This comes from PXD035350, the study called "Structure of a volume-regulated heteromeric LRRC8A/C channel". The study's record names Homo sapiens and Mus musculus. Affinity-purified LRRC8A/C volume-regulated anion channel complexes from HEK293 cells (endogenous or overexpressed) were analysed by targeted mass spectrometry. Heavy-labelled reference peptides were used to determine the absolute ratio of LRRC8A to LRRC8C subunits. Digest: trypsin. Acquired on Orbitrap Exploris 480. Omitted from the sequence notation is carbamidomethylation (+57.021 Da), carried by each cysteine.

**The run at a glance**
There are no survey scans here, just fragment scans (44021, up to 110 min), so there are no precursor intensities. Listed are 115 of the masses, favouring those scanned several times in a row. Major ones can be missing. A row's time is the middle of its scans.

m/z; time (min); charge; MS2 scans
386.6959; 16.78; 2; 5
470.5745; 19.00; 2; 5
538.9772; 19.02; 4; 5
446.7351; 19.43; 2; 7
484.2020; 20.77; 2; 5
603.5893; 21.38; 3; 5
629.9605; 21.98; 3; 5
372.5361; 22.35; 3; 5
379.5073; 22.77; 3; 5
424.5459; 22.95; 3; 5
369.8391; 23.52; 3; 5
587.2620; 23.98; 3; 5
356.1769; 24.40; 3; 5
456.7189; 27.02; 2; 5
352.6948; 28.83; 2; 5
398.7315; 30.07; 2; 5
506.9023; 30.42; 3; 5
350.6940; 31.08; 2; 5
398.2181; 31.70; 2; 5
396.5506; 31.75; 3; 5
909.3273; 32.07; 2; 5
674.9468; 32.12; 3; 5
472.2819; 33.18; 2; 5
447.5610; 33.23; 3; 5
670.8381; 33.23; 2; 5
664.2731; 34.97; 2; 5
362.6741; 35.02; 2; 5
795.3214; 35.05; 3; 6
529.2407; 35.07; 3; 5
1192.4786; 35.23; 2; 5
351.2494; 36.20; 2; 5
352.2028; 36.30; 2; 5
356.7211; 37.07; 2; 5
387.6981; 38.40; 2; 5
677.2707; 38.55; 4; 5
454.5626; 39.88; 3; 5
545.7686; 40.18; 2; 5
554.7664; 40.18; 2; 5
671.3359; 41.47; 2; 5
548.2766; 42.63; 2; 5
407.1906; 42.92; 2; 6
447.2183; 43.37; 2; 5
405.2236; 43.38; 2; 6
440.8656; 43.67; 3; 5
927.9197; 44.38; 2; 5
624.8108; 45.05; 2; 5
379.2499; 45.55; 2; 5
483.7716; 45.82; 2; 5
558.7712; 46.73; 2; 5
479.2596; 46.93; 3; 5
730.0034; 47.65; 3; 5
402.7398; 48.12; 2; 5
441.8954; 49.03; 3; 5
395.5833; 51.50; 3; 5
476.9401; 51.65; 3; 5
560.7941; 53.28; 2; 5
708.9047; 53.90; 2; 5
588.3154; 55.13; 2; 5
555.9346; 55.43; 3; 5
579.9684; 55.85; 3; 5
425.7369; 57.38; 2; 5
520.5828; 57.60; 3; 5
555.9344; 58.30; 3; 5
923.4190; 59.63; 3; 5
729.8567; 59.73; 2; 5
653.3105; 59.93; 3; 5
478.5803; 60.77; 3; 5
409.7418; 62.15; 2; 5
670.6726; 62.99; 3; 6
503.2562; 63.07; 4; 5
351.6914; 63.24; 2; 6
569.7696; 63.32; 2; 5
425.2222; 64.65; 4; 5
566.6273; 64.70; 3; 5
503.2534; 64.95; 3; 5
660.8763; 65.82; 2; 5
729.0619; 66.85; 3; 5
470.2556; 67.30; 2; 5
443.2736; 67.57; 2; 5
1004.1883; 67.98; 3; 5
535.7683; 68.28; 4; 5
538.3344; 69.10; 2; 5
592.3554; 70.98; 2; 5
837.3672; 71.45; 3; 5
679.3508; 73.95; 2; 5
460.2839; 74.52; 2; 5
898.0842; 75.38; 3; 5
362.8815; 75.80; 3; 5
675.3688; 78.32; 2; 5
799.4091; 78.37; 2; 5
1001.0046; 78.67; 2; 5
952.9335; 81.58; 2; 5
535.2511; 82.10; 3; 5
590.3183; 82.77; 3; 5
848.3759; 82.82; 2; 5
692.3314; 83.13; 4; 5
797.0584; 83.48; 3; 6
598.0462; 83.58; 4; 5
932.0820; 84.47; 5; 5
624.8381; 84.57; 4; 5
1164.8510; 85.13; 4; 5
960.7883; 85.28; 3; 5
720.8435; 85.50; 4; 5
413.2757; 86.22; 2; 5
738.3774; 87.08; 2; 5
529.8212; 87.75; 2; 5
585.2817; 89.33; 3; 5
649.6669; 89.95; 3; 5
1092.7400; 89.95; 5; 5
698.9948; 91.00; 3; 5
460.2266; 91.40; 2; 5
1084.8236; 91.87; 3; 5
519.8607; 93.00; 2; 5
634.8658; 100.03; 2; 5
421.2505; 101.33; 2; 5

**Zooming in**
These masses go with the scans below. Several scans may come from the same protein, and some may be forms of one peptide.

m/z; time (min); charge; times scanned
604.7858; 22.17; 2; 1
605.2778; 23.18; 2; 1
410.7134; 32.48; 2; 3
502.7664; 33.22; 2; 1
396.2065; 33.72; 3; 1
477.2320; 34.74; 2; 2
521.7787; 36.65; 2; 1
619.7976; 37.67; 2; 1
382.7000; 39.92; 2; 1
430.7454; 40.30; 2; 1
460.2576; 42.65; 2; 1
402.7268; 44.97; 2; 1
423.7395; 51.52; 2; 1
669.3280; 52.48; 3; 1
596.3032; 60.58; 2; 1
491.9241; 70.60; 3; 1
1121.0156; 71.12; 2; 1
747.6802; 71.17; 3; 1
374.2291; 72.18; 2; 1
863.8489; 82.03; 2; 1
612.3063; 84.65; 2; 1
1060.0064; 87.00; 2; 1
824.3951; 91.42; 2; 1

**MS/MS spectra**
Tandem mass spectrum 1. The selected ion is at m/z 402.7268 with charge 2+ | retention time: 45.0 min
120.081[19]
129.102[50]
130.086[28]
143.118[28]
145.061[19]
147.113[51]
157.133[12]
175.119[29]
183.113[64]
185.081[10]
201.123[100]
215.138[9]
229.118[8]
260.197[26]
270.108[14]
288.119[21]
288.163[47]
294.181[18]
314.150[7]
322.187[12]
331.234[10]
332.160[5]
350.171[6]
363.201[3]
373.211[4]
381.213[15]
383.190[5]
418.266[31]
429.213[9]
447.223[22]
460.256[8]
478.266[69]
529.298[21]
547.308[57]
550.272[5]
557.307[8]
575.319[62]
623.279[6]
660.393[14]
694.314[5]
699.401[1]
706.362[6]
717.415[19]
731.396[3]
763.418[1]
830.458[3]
Assignments: 147.113 [y1 +K]; 260.197 [y2 +L]; 331.234 [y3 +A]; 418.266 [y4 +S]; 547.308 [y5 +E]; 660.393 [y6 +I]; 717.415 [y7 +G]; 145.061 [b2 +SG]; 129.102 [y1-H2O]; 130.086 [y1-NH3]; 201.123 [y4-NH3^2+]; 529.298 [y5-H2O]; 322.187 [y6-NH3^2+]; 699.401 [y7-H2O]; 270.108 [int ESA-H2O]; 288.119 [int ESA]
Rank 1: SGIESALK, 99%
Source protein: Intraflagellar transport protein 57 homolog (IFT57, Q9NWB7)

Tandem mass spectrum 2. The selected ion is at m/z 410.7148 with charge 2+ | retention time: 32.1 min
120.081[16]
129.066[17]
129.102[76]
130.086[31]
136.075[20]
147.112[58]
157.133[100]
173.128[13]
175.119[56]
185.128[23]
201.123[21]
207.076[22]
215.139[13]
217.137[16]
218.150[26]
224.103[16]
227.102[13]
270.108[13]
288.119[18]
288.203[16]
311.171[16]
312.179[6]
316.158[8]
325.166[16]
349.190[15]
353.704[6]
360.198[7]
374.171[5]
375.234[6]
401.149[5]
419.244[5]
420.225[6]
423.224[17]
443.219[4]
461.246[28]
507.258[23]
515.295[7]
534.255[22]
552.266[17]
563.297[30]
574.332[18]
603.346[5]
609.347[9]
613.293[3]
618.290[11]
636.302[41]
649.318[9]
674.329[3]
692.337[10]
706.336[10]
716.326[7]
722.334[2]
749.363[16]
Assignments: 147.112 [y1 +K]; 218.150 [y2 +A]; 349.190 [y3 +M]; 420.225 [y4 +A]; 507.258 [y5 +S]; 636.302 [y6 +E]; 185.128 [b2 +AL]; 129.102 [y1-H2O]; 130.086 [y1-NH3]; 201.123 [y2-NH3]; 618.290 [y6-H2O]; 157.133 [a2]; 270.108 [int ESA-H2O]; 288.119 [int ESA]
Rank 1: ALESAMAK, 99%
Source protein: Ras GTPase-activating-like protein IQGAP3 (IQGAP3, Q86VI3)

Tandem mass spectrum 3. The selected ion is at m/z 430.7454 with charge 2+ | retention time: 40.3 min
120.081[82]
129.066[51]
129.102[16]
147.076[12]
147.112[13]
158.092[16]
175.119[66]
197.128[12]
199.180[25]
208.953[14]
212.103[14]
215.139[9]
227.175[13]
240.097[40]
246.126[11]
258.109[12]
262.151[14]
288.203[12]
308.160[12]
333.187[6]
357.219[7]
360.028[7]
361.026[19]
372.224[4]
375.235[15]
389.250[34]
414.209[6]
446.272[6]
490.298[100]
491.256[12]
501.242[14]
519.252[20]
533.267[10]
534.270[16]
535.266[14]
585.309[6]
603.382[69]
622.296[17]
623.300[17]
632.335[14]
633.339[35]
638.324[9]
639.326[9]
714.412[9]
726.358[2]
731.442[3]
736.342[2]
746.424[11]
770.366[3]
Assignments: 175.119 [y1 +R]; 288.203 [y2 +L]; 389.250 [y3 +T]; 490.298 [y4 +T]; 603.382 [y5 +I]; 731.442 [y6 +Q]; 258.109 [b2 +EQ]; 158.092 [y1-NH3]; 372.224 [y3-NH3]; 714.412 [y6-NH3]; 357.219 [y6-H2O^2+]; 240.097 [b2-H2O]
Rank 1: EQITTLR, 99%
Source protein: Protein bicaudal D homolog 2 (BICD2, Q8TD16)
Likely also present: RSTSSFSCLSR, charge 3, m/z 429.87; its peaks: 262.151 [y2]; 375.235 [y3]; 519.252 [b5]; 535.266 [y4]; 622.296 [y5]

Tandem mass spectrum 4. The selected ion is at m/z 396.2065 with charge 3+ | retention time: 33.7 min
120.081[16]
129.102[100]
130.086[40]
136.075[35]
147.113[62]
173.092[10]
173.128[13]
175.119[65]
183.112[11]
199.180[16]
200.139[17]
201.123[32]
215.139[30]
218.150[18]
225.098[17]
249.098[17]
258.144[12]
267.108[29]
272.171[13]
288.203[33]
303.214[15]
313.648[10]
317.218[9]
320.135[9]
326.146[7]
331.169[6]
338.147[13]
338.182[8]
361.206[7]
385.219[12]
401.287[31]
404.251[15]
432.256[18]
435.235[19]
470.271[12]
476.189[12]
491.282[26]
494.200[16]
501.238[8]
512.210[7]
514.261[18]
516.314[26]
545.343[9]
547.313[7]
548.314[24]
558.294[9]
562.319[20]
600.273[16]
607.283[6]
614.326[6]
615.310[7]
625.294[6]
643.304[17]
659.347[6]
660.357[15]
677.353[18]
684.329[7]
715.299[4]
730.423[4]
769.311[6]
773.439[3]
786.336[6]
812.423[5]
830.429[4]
Assignments: 147.113 [y1 +K]; 317.218 [y3 +GL]; 404.251 [y4 +S]; 491.282 [y5 +S]; 562.319 [y6 +A]; 267.108 [b2 +EH]; 338.147 [b3 +A]; 512.210 [b5 +SS]; 625.294 [b6 +L]; 129.102 [y1-H2O]; 130.086 [y1-NH3]; 249.098 [b2-H2O]; 320.135 [b3-H2O]; 494.200 [b5-H2O]; 607.283 [b6-H2O]; 258.144 [int SGL]
Rank 1: EHASSLASSGLK, 99%
Source protein: ELKS/Rab6-interacting/CAST family member 1 (ERC1, Q8IUD2)

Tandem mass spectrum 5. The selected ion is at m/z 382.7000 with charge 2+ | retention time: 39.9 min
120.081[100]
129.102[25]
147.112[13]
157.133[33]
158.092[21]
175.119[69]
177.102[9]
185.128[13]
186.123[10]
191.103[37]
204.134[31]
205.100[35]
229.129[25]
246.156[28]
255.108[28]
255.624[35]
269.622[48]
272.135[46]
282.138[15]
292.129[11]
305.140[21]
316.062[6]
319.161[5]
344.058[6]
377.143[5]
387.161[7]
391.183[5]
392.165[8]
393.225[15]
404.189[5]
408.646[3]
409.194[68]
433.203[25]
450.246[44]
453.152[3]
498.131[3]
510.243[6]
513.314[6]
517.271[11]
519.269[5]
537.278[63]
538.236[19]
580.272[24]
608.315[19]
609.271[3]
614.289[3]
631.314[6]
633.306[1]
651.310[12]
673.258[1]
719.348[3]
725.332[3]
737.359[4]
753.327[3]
Assignments: 147.112 [y1 +K]; 204.134 [y2 +G]; 319.161 [y3 +D]; 433.203 [y5 +GG]; 580.272 [y6 +F]; 651.310 [y7 +A]; 185.128 [b2 +LA]; 129.102 [y1-H2O]; 186.123 [y2-H2O]; 157.133 [a2]; 377.143 [int FGGD]; 120.081 [Imm-F]
Rank 1: LAFGGDGK, 99%
Source protein: Rotatin (Rttn, Q8R4Y8, Mus musculus)
Likely also present: DRHEASGFAR, charge 3, m/z 382.52; its peaks: 175.119 [y1]; 246.156 [y2]; 272.135 [b2]; 393.225 [y3]; 409.194 [b3]; 450.246 [y4]; 537.278 [y5]; 538.236 [b4]; 608.315 [y6]; 609.271 [b5]; 737.359 [y7]; 753.327 [b7]

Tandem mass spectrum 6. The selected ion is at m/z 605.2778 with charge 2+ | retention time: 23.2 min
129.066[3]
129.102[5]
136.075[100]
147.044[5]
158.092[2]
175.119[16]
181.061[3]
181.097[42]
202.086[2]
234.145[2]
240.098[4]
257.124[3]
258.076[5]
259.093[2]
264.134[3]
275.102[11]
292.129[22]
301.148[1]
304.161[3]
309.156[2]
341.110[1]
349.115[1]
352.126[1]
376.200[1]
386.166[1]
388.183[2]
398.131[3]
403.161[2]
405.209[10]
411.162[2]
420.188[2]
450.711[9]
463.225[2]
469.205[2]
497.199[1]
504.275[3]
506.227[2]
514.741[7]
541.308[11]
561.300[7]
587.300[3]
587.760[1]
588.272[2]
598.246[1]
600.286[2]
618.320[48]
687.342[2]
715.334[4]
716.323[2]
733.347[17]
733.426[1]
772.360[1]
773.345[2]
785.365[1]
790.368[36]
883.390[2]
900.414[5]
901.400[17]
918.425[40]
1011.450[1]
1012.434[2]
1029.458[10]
Assignments: 175.119 [y1 +R]; 304.161 [y2 +E]; 405.209 [y3 +T]; 504.275 [y4 +V]; 561.300 [y5 +G]; 618.320 [y6 +G]; 733.347 [y7 +N(+0.98)]; 790.368 [y8 +G]; 918.425 [y9 +Q]; 292.129 [b2 +YQ]; 420.188 [b3 +Q]; 158.092 [y1-NH3]; 388.183 [y3-NH3]; 301.148 [y6-NH3^2+]; 715.334 [y7-H2O]; 716.323 [y7-NH3]; 772.360 [y8-H2O]; 773.345 [y8-NH3]; 900.414 [y9-H2O]; 901.400 [y9-NH3]; 450.711 [y9-H2O^2+]; 1029.458 [y10-NH3]; 514.741 [y10-H2O^2+]; 275.102 [b2-NH3]; 403.161 [b3-NH3]; 264.134 [a2]; 257.124 [int QQ]; 136.075 [Imm-Y]
Rank 1: YQQGN(+0.98)GGVTER, 99%
Source protein: Intraflagellar transport protein 57 homolog (IFT57, Q9NWB7)

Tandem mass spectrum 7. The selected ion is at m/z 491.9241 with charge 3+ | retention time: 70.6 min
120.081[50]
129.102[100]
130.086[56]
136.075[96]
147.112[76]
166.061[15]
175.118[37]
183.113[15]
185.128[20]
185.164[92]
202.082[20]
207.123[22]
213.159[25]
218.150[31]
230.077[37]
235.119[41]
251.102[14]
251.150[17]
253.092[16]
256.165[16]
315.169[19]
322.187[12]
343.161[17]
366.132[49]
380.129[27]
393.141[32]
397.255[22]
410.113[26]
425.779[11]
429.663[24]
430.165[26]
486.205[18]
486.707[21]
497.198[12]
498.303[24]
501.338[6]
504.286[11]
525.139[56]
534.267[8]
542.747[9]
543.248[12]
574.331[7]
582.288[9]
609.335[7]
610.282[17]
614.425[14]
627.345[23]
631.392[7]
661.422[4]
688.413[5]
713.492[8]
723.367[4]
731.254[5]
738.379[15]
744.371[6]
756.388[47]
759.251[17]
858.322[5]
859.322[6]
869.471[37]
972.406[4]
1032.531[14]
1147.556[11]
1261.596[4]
Assignments: 147.112 [y1 +K]; 397.255 [y3 +HL]; 498.303 [y4 +T]; 627.345 [y5 +E]; 756.388 [y6 +E]; 869.471 [y7 +L]; 1032.531 [y8 +Y]; 1147.556 [y9 +D]; 1261.596 [y10 +N]; 213.159 [b2 +VL]; 129.102 [y1-H2O]; 130.086 [y1-NH3]; 609.335 [y5-H2O]; 738.379 [y6-H2O]; 185.164 [a2]; 343.161 [int LND]; 393.141 [int NDY]; 497.198 [int EETH]; 136.075 [Imm-Y]
Rank 1: VLNDYLEETHLK, 99%
Source protein: Ras GTPase-activating-like protein IQGAP3 (IQGAP3, Q86VI3)

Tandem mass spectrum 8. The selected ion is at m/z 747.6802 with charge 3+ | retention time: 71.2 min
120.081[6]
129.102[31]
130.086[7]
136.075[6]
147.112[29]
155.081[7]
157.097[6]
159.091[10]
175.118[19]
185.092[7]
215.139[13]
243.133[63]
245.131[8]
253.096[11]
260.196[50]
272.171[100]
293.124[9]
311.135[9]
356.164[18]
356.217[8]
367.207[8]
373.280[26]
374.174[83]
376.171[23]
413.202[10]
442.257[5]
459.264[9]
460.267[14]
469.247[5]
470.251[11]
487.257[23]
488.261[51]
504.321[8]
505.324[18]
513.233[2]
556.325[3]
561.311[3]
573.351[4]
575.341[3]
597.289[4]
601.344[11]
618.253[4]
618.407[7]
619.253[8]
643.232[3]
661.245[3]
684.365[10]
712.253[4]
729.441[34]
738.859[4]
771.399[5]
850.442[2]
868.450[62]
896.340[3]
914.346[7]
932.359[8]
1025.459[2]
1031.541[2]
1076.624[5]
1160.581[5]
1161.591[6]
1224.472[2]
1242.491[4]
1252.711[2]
Assignments: 175.118 [y1 +R]; 272.171 [y2 +P]; 684.365 [y6]; 771.399 [y7 +S]; 868.450 [y8 +P]; 661.245 [b8]; 932.359 [b11 +SPS]; 850.442 [y8-H2O]; 643.232 [b8-H2O]; 914.346 [b11-H2O]; 1242.491 [b15-H2O]; 413.202 [int PLSD]; 513.233 [int PSPGSS]; 597.289 [int PSPLSD]
Rank 1: ADGGTGDSSPSPGSSLPSPLSDPR, 90%
Source protein: Protein bicaudal D homolog 2 (BICD2, Q8TD16)

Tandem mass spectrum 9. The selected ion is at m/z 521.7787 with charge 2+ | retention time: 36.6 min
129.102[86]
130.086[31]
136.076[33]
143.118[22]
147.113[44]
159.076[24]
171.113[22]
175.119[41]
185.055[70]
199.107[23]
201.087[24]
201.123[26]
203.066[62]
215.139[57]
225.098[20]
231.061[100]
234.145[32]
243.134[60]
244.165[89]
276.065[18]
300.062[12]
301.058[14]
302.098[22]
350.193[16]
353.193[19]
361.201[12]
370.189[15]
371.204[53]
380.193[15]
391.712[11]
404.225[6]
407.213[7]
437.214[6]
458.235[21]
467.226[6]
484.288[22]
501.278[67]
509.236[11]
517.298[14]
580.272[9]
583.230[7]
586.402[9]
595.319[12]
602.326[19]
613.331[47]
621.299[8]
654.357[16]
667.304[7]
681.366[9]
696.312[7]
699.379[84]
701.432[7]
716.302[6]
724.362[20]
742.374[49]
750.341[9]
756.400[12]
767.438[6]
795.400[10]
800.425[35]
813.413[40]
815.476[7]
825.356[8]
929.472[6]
Assignments: 175.119 [y1 +R]; 404.225 [y3 +TQ]; 501.278 [y4 +P]; 602.326 [y5 +T]; 699.379 [y6 +P]; 350.193 [y6^2+]; 800.425 [y7 +T]; 929.472 [y8 +E]; 243.134 [b2 +LE]; 681.366 [y6-H2O]; 391.712 [y7-H2O^2+]; 215.139 [a2]
Rank 1: LETPTPTQR, 99%
Source protein: CD2 antigen cytoplasmic tail-binding protein 2 (CD2BP2, O95400)

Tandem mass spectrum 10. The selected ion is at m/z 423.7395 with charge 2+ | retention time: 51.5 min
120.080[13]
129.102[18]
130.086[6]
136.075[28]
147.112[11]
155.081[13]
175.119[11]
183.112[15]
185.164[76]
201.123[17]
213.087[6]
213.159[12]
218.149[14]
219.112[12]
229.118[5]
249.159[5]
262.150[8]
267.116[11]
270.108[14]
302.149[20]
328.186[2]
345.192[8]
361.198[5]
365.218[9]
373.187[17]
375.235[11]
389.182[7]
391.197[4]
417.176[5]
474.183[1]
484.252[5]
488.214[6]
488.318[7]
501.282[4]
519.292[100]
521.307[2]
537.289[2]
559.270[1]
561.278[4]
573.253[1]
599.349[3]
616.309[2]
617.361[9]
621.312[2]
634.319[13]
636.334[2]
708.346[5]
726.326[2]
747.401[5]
Assignments: 147.112 [y1 +K]; 218.149 [y2 +A]; 365.218 [y3 +F]; 519.292 [y5 +PG]; 634.319 [y6 +D]; 747.401 [y7 +I]; 213.159 [b2 +VI]; 328.186 [b3 +D]; 129.102 [y1-H2O]; 130.086 [y1-NH3]; 201.123 [y2-NH3]; 616.309 [y6-H2O]; 185.164 [a2]; 155.081 [int PG]; 213.087 [int DP]; 219.112 [int FA]; 229.118 [int ID]; 270.108 [int DPG]; 302.149 [int PGF]; 373.187 [int PGFA]; 417.176 [int DPGF]; 120.080 [Imm-F]
Rank 1: VIDPGFAK, 99%
Source protein: ATP-dependent RNA helicase DHX15 (DHX15, O43143)

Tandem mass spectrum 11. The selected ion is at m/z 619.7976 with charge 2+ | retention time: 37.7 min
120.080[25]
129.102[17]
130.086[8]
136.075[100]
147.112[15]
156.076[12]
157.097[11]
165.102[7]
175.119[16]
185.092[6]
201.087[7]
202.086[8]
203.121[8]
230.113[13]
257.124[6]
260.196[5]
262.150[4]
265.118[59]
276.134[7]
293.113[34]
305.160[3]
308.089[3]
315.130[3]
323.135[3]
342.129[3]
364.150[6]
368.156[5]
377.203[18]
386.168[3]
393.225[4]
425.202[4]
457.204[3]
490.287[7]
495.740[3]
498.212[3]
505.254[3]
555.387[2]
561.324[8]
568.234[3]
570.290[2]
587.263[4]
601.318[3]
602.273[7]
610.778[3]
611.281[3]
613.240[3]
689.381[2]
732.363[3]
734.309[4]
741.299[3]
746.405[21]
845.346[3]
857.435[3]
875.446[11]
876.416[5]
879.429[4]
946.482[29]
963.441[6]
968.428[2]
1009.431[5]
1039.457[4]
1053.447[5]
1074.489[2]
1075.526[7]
Assignments: 147.112 [y1 +K]; 377.203 [y3 +TE]; 490.287 [y4 +L]; 561.324 [y5 +A]; 689.381 [y6 +Q]; 746.405 [y7 +G]; 875.446 [y8 +E]; 946.482 [y9 +A]; 1075.526 [y10 +E]; 293.113 [b2 +YE]; 364.150 [b3 +A]; 963.441 [b9]; 129.102 [y1-H2O]; 130.086 [y1-NH3]; 857.435 [y8-H2O]; 265.118 [a2]; 611.281 [p-NH3^2+]; 201.087 [int EA]; 257.124 [int GQA]; 315.130 [int EGQ]; 386.168 [int AEGQ]; 136.075 [Imm-Y]
Rank 1: YEAEGQALTEK, 99%
Source protein: Protein bicaudal D homolog 2 (BICD2, Q8TD16)

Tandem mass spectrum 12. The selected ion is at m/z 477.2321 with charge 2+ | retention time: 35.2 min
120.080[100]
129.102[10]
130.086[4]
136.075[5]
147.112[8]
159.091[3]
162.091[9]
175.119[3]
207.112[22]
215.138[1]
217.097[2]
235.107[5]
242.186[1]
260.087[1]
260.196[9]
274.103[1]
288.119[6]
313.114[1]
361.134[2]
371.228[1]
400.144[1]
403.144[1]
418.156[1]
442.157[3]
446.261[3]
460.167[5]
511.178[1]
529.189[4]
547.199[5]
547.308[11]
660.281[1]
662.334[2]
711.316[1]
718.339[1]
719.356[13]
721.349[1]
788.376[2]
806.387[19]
Assignments: 147.112 [y1 +K]; 260.196 [y2 +I]; 446.261 [y4 +GE]; 547.308 [y5 +T]; 662.334 [y6 +D]; 719.356 [y7 +G]; 806.387 [y8 +S]; 235.107 [b2 +FS]; 129.102 [y1-H2O]; 130.086 [y1-NH3]; 242.186 [y2-H2O]; 371.228 [y3-H2O]; 788.376 [y8-H2O]; 217.097 [b2-H2O]; 207.112 [a2]; 260.087 [int SGD]; 274.103 [int GDT]; 288.119 [int TGE]; 361.134 [int SGDT]; 403.144 [int DTGE]; 120.080 [Imm-F]
Rank 1: FSGDTGEIK, 99%
Source protein: RuvB-like 2 (RUVBL2, Q9Y230)

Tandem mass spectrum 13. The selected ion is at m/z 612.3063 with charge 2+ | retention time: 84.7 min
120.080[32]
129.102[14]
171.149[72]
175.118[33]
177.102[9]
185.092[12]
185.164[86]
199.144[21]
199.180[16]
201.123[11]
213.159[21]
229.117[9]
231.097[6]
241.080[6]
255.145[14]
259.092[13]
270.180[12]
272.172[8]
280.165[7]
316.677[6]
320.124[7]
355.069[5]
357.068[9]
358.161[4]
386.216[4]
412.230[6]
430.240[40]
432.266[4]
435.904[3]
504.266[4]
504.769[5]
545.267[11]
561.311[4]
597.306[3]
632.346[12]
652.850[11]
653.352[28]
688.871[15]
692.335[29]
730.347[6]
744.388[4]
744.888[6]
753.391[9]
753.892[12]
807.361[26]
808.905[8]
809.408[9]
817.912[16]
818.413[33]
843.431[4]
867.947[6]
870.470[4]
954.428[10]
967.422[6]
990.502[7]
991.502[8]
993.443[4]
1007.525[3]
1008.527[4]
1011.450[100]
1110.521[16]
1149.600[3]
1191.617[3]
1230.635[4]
Assignments: 175.118 [y1 +R]; 272.172 [y2 +P]; 430.240 [y4 +GT]; 545.267 [y5 +D]; 692.335 [y6 +F]; 807.361 [y7 +D]; 954.428 [y8 +F]; 1011.450 [y9 +G]; 1110.521 [y10 +V]; 213.159 [b2 +IV]; 270.180 [b3 +G]; 255.145 [y2-NH3]; 412.230 [y4-H2O]; 993.443 [y9-H2O]; 185.164 [a2]; 320.124 [int GFD]; 120.080 [Imm-F]
Rank 1: IVGFDFDGTPR, 99%
Source protein: Proteasome subunit alpha type-7 (PSMA7, O14818)

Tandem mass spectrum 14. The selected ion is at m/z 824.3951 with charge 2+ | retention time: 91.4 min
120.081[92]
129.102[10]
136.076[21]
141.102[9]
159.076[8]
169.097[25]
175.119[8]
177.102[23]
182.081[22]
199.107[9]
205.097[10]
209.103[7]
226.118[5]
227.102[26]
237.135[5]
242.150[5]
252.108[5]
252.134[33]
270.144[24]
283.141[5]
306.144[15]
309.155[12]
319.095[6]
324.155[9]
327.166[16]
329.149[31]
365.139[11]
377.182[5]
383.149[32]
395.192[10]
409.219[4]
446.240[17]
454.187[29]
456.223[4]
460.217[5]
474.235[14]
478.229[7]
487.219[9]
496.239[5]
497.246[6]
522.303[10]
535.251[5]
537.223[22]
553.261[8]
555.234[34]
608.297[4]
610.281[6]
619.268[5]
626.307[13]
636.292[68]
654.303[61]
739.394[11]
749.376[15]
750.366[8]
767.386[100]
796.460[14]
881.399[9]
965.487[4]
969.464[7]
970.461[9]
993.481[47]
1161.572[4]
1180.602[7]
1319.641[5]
Assignments: 182.081 [y1 +Y]; 329.149 [y2 +F]; 487.219 [y4 +TG]; 881.399 [y8]; 383.149 [b3 +NMH]; 454.187 [b4 +A]; 555.234 [b5 +T]; 654.303 [b6 +V]; 767.386 [b7 +I]; 993.481 [b9 +PE]; 497.246 [b9^2+]; 1161.572 [b11 +PA]; 1319.641 [b13 +TG]; 365.139 [b3-H2O]; 537.223 [b5-H2O]; 636.292 [b6-H2O]; 749.376 [b7-H2O]; 750.366 [b7-NH3]; 626.307 [a6]; 739.394 [a7]; 965.487 [a9]; 141.102 [int PA-CO]; 159.076 [int TG]; 169.097 [int PA]; 177.102 [int GF-CO]; 199.107 [int PE-CO]; 205.097 [int GF]; 209.103 [int HA]; 227.102 [int PE]; 252.134 [int PAT-H2O]; 270.144 [int PAT]; 306.144 [int TGF]; 324.155 [int PEP]; 327.166 [int PATG]; 377.182 [int ATGF]; 395.192 [int PEPA]; 409.219 [int HATV]; 474.235 [int PATGF]; 496.239 [int PEPAT]; 553.261 [int PEPATG]; 120.081 [Imm-F]; 136.076 [Imm-Y]
Rank 1: NMHATVIPEPATGFY, 99%
Source protein: Intraflagellar transport protein 57 homolog (IFT57, Q9NWB7)

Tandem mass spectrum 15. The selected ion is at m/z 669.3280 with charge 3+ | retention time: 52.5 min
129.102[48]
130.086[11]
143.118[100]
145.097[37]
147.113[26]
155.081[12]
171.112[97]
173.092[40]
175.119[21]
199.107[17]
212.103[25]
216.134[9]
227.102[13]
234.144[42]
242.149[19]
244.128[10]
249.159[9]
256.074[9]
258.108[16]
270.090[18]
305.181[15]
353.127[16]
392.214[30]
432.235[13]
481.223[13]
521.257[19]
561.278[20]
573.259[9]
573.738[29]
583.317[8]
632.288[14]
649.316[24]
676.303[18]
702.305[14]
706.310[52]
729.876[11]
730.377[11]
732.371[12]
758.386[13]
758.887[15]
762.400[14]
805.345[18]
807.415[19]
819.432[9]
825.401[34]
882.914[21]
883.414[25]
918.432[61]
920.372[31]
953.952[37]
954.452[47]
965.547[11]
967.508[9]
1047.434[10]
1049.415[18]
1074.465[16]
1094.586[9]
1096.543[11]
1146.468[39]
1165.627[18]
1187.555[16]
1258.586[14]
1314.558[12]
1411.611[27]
Assignments: 147.113 [y1 +K]; 234.144 [y2 +S]; 305.181 [y3 +A]; 392.214 [y4 +S]; 521.257 [y5 +E]; 649.316 [y6 +Q]; 762.400 [y7 +I]; 732.371 [y13^2+]; 825.401 [y15^2+ +GE]; 882.914 [y16^2+ +D]; 918.432 [y17^2+ +A]; 953.952 [y18^2+ +A]; 171.112 [b2 +VA]; 242.149 [b3 +A]; 129.102 [y1-H2O]; 130.086 [y1-NH3]; 216.134 [y2-H2O]; 632.288 [y6-NH3]; 143.118 [a2]; 258.108 [int AAD]; 883.414 [y16^2+ isotope]; 954.452 [y18^2+ isotope]
Rank 1: VAADGESREESLIQESASK, 99%
Source protein: Protein bicaudal D homolog 2 (BICD2, Q8TD16)

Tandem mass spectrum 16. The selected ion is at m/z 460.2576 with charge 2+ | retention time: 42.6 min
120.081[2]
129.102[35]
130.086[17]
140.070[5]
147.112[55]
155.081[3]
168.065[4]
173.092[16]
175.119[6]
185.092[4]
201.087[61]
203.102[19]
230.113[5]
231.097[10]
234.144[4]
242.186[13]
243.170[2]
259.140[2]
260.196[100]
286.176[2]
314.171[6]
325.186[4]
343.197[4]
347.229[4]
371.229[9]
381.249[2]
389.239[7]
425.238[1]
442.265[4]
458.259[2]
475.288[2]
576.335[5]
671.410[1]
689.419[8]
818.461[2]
Assignments: -
Rank 1: no reliable match

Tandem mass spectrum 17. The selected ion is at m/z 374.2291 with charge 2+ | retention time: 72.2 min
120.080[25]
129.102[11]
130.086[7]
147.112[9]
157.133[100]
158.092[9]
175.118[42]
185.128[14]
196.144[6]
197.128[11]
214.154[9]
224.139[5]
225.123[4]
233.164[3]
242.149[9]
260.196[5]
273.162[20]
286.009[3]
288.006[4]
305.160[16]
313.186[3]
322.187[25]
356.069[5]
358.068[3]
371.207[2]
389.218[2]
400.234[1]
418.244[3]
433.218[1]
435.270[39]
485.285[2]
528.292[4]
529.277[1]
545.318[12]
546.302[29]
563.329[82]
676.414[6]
Assignments: 175.118 [y1 +R]; 322.187 [y2 +F]; 435.270 [y3 +L]; 563.329 [y5 +GA]; 676.414 [y6 +L]; 185.128 [b2 +AL]; 242.149 [b3 +G]; 313.186 [b4 +A]; 158.092 [y1-NH3]; 305.160 [y2-NH3]; 418.244 [y3-NH3]; 546.302 [y5-NH3]; 224.139 [b3-H2O]; 157.133 [a2]; 214.154 [a3]; 389.218 [int GALF]; 120.080 [Imm-F]
Rank 1: ALGALFR, 99%
Source protein: Meiotic double-stranded break formation protein 1 (Mei1, A0A2R8VHD2, Mus musculus)

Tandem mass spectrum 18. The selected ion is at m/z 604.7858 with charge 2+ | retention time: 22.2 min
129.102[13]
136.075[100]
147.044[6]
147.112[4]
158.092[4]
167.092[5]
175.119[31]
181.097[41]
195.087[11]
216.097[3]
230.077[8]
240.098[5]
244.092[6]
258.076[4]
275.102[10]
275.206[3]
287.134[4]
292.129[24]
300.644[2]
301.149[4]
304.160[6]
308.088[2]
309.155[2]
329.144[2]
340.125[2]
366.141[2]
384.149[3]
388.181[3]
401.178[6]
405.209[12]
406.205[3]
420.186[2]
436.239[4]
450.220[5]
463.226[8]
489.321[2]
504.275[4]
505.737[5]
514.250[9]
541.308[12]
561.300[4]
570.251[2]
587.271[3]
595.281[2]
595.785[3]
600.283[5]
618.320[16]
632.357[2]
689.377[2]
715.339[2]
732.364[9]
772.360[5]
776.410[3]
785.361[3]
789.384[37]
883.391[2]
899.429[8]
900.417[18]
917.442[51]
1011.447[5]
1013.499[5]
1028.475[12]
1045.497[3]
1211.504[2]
Relative to scan 6, this peptide measures about 0.98 Da lighter. Shared peaks include scan 6's b2, b3, y1, y2, y3, y4, y5 and y6. Shifted by that mass: that scan's y7 to 732.364, y8 to 789.384, y9 to 917.442.
Assignments: 175.119 [y1 +R]; 304.160 [y2 +E]; 405.209 [y3 +T]; 504.275 [y4 +V]; 561.300 [y5 +G]; 618.320 [y6 +G]; 732.364 [y7 +N]; 789.384 [y8 +G]; 917.442 [y9 +Q]; 1045.497 [y10 +Q]; 292.129 [b2 +YQ]; 420.186 [b3 +Q]; 158.092 [y1-NH3]; 287.134 [y2-NH3]; 388.181 [y3-NH3]; 301.149 [y6-NH3^2+]; 715.339 [y7-NH3]; 772.360 [y8-NH3]; 899.429 [y9-H2O]; 900.417 [y9-NH3]; 450.220 [y9-H2O^2+]; 1028.475 [y10-NH3]; 514.250 [y10-H2O^2+]; 275.102 [b2-NH3]; 595.785 [p-H2O^2+]; 136.075 [Imm-Y]
Rank 1: YQQGNGGVTER, 99%
Source protein: Intraflagellar transport protein 57 homolog (IFT57, Q9NWB7)
Likely also present: HGSSSGSSSSYGQHGSGSR, charge 3, m/z 603.59; its peaks: 195.087 [b2]; 406.205 [y4]; 463.226 [y5]; 600.283 [y6]; 785.361 [y8]

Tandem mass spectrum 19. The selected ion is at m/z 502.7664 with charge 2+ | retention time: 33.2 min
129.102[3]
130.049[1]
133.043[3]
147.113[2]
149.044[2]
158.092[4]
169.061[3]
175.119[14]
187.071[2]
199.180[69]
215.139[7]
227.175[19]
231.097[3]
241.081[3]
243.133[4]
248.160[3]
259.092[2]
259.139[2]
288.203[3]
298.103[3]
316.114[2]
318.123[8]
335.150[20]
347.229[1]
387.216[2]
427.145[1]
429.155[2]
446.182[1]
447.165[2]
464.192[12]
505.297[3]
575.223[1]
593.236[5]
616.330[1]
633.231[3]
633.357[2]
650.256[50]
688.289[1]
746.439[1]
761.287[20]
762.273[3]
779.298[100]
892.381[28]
Assignments: 147.113 [y1 +K]; 248.160 [y2 +T]; 347.229 [y3 +V]; 505.297 [y5 +SA]; 633.357 [y6 +Q]; 746.439 [y7 +I]; 259.092 [b2 +EE]; 129.102 [y1-H2O]; 616.330 [y6-NH3]; 241.081 [b2-H2O]; 231.097 [a2]
Rank 1: EEIQSAVTK, 90%
Source protein: Ras GTPase-activating-like protein IQGAP3 (IQGAP3, Q86VI3)
Likely also present: LLEGEECR, charge 2, m/z 503.24; its peaks: 175.119 [y1]; 227.175 [b2]; 335.150 [y2]; 464.192 [y3]; 593.236 [y4]; 650.256 [y5]; 779.298 [y6]; 892.381 [y7]

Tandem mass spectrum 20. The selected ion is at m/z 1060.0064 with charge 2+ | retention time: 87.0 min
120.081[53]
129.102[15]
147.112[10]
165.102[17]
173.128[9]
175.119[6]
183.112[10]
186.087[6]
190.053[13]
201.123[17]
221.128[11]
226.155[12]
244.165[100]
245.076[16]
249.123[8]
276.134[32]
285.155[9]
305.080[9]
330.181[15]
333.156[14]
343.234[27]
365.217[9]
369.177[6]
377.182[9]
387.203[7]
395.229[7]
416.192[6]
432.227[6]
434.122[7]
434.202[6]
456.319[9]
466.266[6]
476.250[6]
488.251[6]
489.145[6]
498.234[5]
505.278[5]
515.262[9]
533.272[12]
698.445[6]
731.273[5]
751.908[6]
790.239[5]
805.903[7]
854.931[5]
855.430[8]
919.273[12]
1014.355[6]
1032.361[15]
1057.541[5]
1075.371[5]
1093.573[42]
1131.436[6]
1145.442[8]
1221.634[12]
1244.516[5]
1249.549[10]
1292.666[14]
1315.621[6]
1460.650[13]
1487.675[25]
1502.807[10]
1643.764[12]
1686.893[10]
Assignments: 147.112 [y1 +K]; 244.165 [y2 +P]; 343.234 [y3 +V]; 456.319 [y4 +I]; 698.445 [y6 +EI]; 1057.541 [y9 +DED]; 1315.621 [y11 +EE]; 1487.675 [y13 +GD]; 1643.764 [y15 +GV]; 201.123 [b2 +VT]; 476.250 [b4 +FQ]; 533.272 [b5 +G]; 129.102 [y1-H2O]; 226.155 [y2-H2O]; 183.112 [b2-H2O]; 330.181 [b3-H2O]; 515.262 [b5-H2O]; 173.128 [a2]; 505.278 [a5]; 186.087 [int QG]; 221.128 [int TF-CO]; 245.076 [int DE]; 249.123 [int TF]; 276.134 [int FQ]; 285.155 [int QGV]; 333.156 [int FQG]; 377.182 [int TFQ]; 432.227 [int FQGV]; 434.202 [int TFQG]; 489.145 [int DEED]; 120.081 [Imm-F]
Rank 1: VTFQGVGDEEDEDEIIVPK, 99%
Source protein: CD2 antigen cytoplasmic tail-binding protein 2 (CD2BP2, O95400)

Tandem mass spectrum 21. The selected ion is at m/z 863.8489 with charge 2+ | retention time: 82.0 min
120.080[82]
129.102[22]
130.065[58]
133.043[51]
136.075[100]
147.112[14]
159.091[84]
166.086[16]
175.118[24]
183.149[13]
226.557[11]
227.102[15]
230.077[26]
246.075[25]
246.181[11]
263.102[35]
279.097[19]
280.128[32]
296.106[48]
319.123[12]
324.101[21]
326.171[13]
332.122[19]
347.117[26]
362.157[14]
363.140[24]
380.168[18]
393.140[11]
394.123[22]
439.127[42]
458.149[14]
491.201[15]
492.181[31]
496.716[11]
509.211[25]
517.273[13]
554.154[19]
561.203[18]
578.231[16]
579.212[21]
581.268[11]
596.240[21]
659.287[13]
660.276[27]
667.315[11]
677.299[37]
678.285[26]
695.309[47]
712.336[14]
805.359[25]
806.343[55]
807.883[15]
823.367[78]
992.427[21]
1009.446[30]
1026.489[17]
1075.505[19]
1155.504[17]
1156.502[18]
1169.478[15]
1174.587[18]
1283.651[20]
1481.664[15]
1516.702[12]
Assignments: 166.086 [y1 +F]; 280.128 [y2 +N]; 380.168 [b3 +QNH]; 509.211 [b4 +E]; 596.240 [b5 +S]; 695.309 [b6 +V]; 823.367 [b7 +Q]; 1009.446 [b8 +W]; 1169.478 [b9 +C]; 263.102 [y2-NH3]; 362.157 [b3-H2O]; 363.140 [b3-NH3]; 491.201 [b4-H2O]; 492.181 [b4-NH3]; 578.231 [b5-H2O]; 579.212 [b5-NH3]; 677.299 [b6-H2O]; 678.285 [b6-NH3]; 805.359 [b7-H2O]; 806.343 [b7-NH3]; 992.427 [b8-NH3]; 496.716 [b8-NH3^2+]; 667.315 [a6]; 230.077 [int DN]; 279.097 [int YD]; 296.106 [int CY-CO]; 319.123 [int WC-CO]; 324.101 [int CY]; 347.117 [int WC]; 393.140 [int YDN]; 439.127 [int CYD]; 120.080 [Imm-F]; 133.043 [Imm-C(cam)]; 136.075 [Imm-Y]; 159.091 [Imm-W]
Rank 1: QNHESVQWCYDNF, 99%
Source protein: ATP-dependent RNA helicase DHX15 (DHX15, O43143)

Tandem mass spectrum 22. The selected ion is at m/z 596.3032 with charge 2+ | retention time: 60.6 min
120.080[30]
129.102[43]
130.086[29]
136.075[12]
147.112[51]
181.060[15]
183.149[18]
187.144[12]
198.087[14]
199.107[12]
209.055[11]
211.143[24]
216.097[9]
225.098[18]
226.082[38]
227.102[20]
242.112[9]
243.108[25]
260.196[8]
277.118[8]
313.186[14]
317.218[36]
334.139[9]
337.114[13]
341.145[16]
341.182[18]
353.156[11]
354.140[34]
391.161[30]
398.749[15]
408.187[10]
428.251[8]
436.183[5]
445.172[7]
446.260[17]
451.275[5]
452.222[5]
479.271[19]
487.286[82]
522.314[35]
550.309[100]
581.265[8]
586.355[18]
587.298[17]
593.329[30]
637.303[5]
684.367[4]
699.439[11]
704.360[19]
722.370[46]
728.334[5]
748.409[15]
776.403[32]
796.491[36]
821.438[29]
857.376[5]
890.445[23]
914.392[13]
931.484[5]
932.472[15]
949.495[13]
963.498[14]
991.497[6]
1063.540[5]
Assignments: 147.112 [y1 +K]; 260.196 [y2 +L]; 317.218 [y3 +G]; 446.260 [y4 +E]; 593.329 [y5 +F]; 722.370 [y6 +E]; 821.438 [y7 +V]; 949.495 [y8 +Q]; 1063.540 [y9 +N]; 243.108 [b2 +QN]; 129.102 [y1-H2O]; 130.086 [y1-NH3]; 428.251 [y4-H2O]; 704.360 [y6-H2O]; 931.484 [y8-H2O]; 932.472 [y8-NH3]; 225.098 [b2-H2O]; 226.082 [b2-NH3]; 353.156 [b3-H2O]; 354.140 [b3-NH3]; 452.222 [b4-H2O]; 581.265 [b5-H2O]; 728.334 [b6-H2O]; 857.376 [b7-H2O]; 914.392 [b8-H2O]; 587.298 [p-H2O^2+]; 277.118 [int EF]; 334.139 [int FEG]; 120.080 [Imm-F]
Rank 1: QNQVEFEGLK, 99%
Source protein: Protein bicaudal D homolog 2 (BICD2, Q8TD16)

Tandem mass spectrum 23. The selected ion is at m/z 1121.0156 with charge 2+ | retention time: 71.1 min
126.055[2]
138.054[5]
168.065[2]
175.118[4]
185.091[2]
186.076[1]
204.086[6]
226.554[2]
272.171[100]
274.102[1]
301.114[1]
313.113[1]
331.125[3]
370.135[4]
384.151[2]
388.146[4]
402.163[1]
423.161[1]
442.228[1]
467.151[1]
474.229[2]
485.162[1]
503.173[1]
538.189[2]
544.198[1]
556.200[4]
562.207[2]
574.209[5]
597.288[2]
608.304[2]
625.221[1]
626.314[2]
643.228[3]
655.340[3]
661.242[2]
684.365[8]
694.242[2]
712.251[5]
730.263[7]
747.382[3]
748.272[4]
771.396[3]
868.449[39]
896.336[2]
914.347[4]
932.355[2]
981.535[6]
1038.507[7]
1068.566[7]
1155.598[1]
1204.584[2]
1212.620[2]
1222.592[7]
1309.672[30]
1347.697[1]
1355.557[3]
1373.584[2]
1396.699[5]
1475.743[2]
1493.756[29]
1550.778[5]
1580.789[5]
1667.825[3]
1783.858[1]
Same neutral mass as scan 8, in a different charge state and at about the same time. Recurring here: scan 8's b8, b11, y1, y2, y6, y7 and y8.
Assignments: 175.118 [y1 +R]; 272.171 [y2 +P]; 474.229 [y4 +SD]; 684.365 [y6 +PL]; 771.396 [y7 +S]; 868.449 [y8 +P]; 981.535 [y9 +L]; 1068.566 [y10 +S]; 1155.598 [y11 +S]; 1212.620 [y12 +G]; 1309.672 [y13 +P]; 655.340 [y13^2+]; 1396.699 [y14 +S]; 1493.756 [y15 +P]; 747.382 [y15^2+]; 1580.789 [y16 +S]; 1667.825 [y17 +S]; 301.114 [b4]; 402.163 [b5 +T]; 574.209 [b7 +GD]; 661.242 [b8 +S]; 748.272 [b9 +S]; 932.355 [b11 +PS]; 1373.584 [b16]; 1475.743 [y15-H2O]; 384.151 [b5-H2O]; 556.200 [b7-H2O]; 643.228 [b8-H2O]; 730.263 [b9-H2O]; 914.347 [b11-H2O]; 1355.557 [b16-H2O]; 185.091 [int SP]; 274.102 [int TGD]; 331.125 [int DGGT]; 442.228 [int PGSSL]; 597.288 [int PSPLSD]
Rank 1: ADGGTGDSSPSPGSSLPSPLSDPR, 99%
Source protein: Protein bicaudal D homolog 2 (BICD2, Q8TD16)

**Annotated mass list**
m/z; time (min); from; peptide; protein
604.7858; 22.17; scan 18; YQQGNGGVTER; IFT57
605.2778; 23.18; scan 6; YQQGN(+0.98)GGVTER; IFT57
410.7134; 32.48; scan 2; ALESAMAK; IQGAP3
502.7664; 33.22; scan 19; EEIQSAVTK; IQGAP3
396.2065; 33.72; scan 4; EHASSLASSGLK; ERC1
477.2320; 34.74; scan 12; FSGDTGEIK; RUVBL2
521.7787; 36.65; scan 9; LETPTPTQR; CD2BP2
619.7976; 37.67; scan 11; YEAEGQALTEK; BICD2
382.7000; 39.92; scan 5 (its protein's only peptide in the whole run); LAFGGDGK; Rttn (rests on one peptide)
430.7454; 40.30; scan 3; EQITTLR; BICD2
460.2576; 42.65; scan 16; unlabelled; -
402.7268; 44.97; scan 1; SGIESALK; IFT57
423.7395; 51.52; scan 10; VIDPGFAK; DHX15
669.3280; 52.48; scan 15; VAADGESREESLIQESASK; BICD2
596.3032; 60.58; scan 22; QNQVEFEGLK; BICD2
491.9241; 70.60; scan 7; VLNDYLEETHLK; IQGAP3
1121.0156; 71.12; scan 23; ADGGTGDSSPSPGSSLPSPLSDPR; BICD2
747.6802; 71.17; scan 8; ADGGTGDSSPSPGSSLPSPLSDPR; BICD2
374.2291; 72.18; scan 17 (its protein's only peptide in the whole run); ALGALFR; Mei1 (rests on one peptide)
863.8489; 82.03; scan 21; QNHESVQWCYDNF; DHX15
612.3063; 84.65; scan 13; IVGFDFDGTPR; PSMA7
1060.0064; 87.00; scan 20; VTFQGVGDEEDEDEIIVPK; CD2BP2
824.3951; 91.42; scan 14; NMHATVIPEPATGFY; IFT57

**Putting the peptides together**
- Scans 1, 6, 14 and 18: 3 peptides of Intraflagellar transport protein 57 homolog (IFT57, Q9NWB7). These scans cover residues 273-280, 332-342 and 415-429 of its 429 residues.
- Scans 2, 7 and 19: 3 peptides of Ras GTPase-activating-like protein IQGAP3 (IQGAP3, Q86VI3). These scans cover residues 653-660, 708-716 and 1234-1245 of its 1631 residues.
- Scans 3, 8, 11, 15, 22 and 23: 5 peptides of Protein bicaudal D homolog 2 (BICD2, Q8TD16). These scans cover residues 92-110, 200-209, 474-484, 598-621 and 688-694 of its 824 residues.
- Scans 9 and 20: 2 peptides of CD2 antigen cytoplasmic tail-binding protein 2 (CD2BP2, O95400). These scans cover residues 6-24 and 260-268 of its 341 residues.
- Scans 10 and 21: 2 peptides of ATP-dependent RNA helicase DHX15 (DHX15, O43143). These scans cover residues 436-443 and 636-648 of its 795 residues.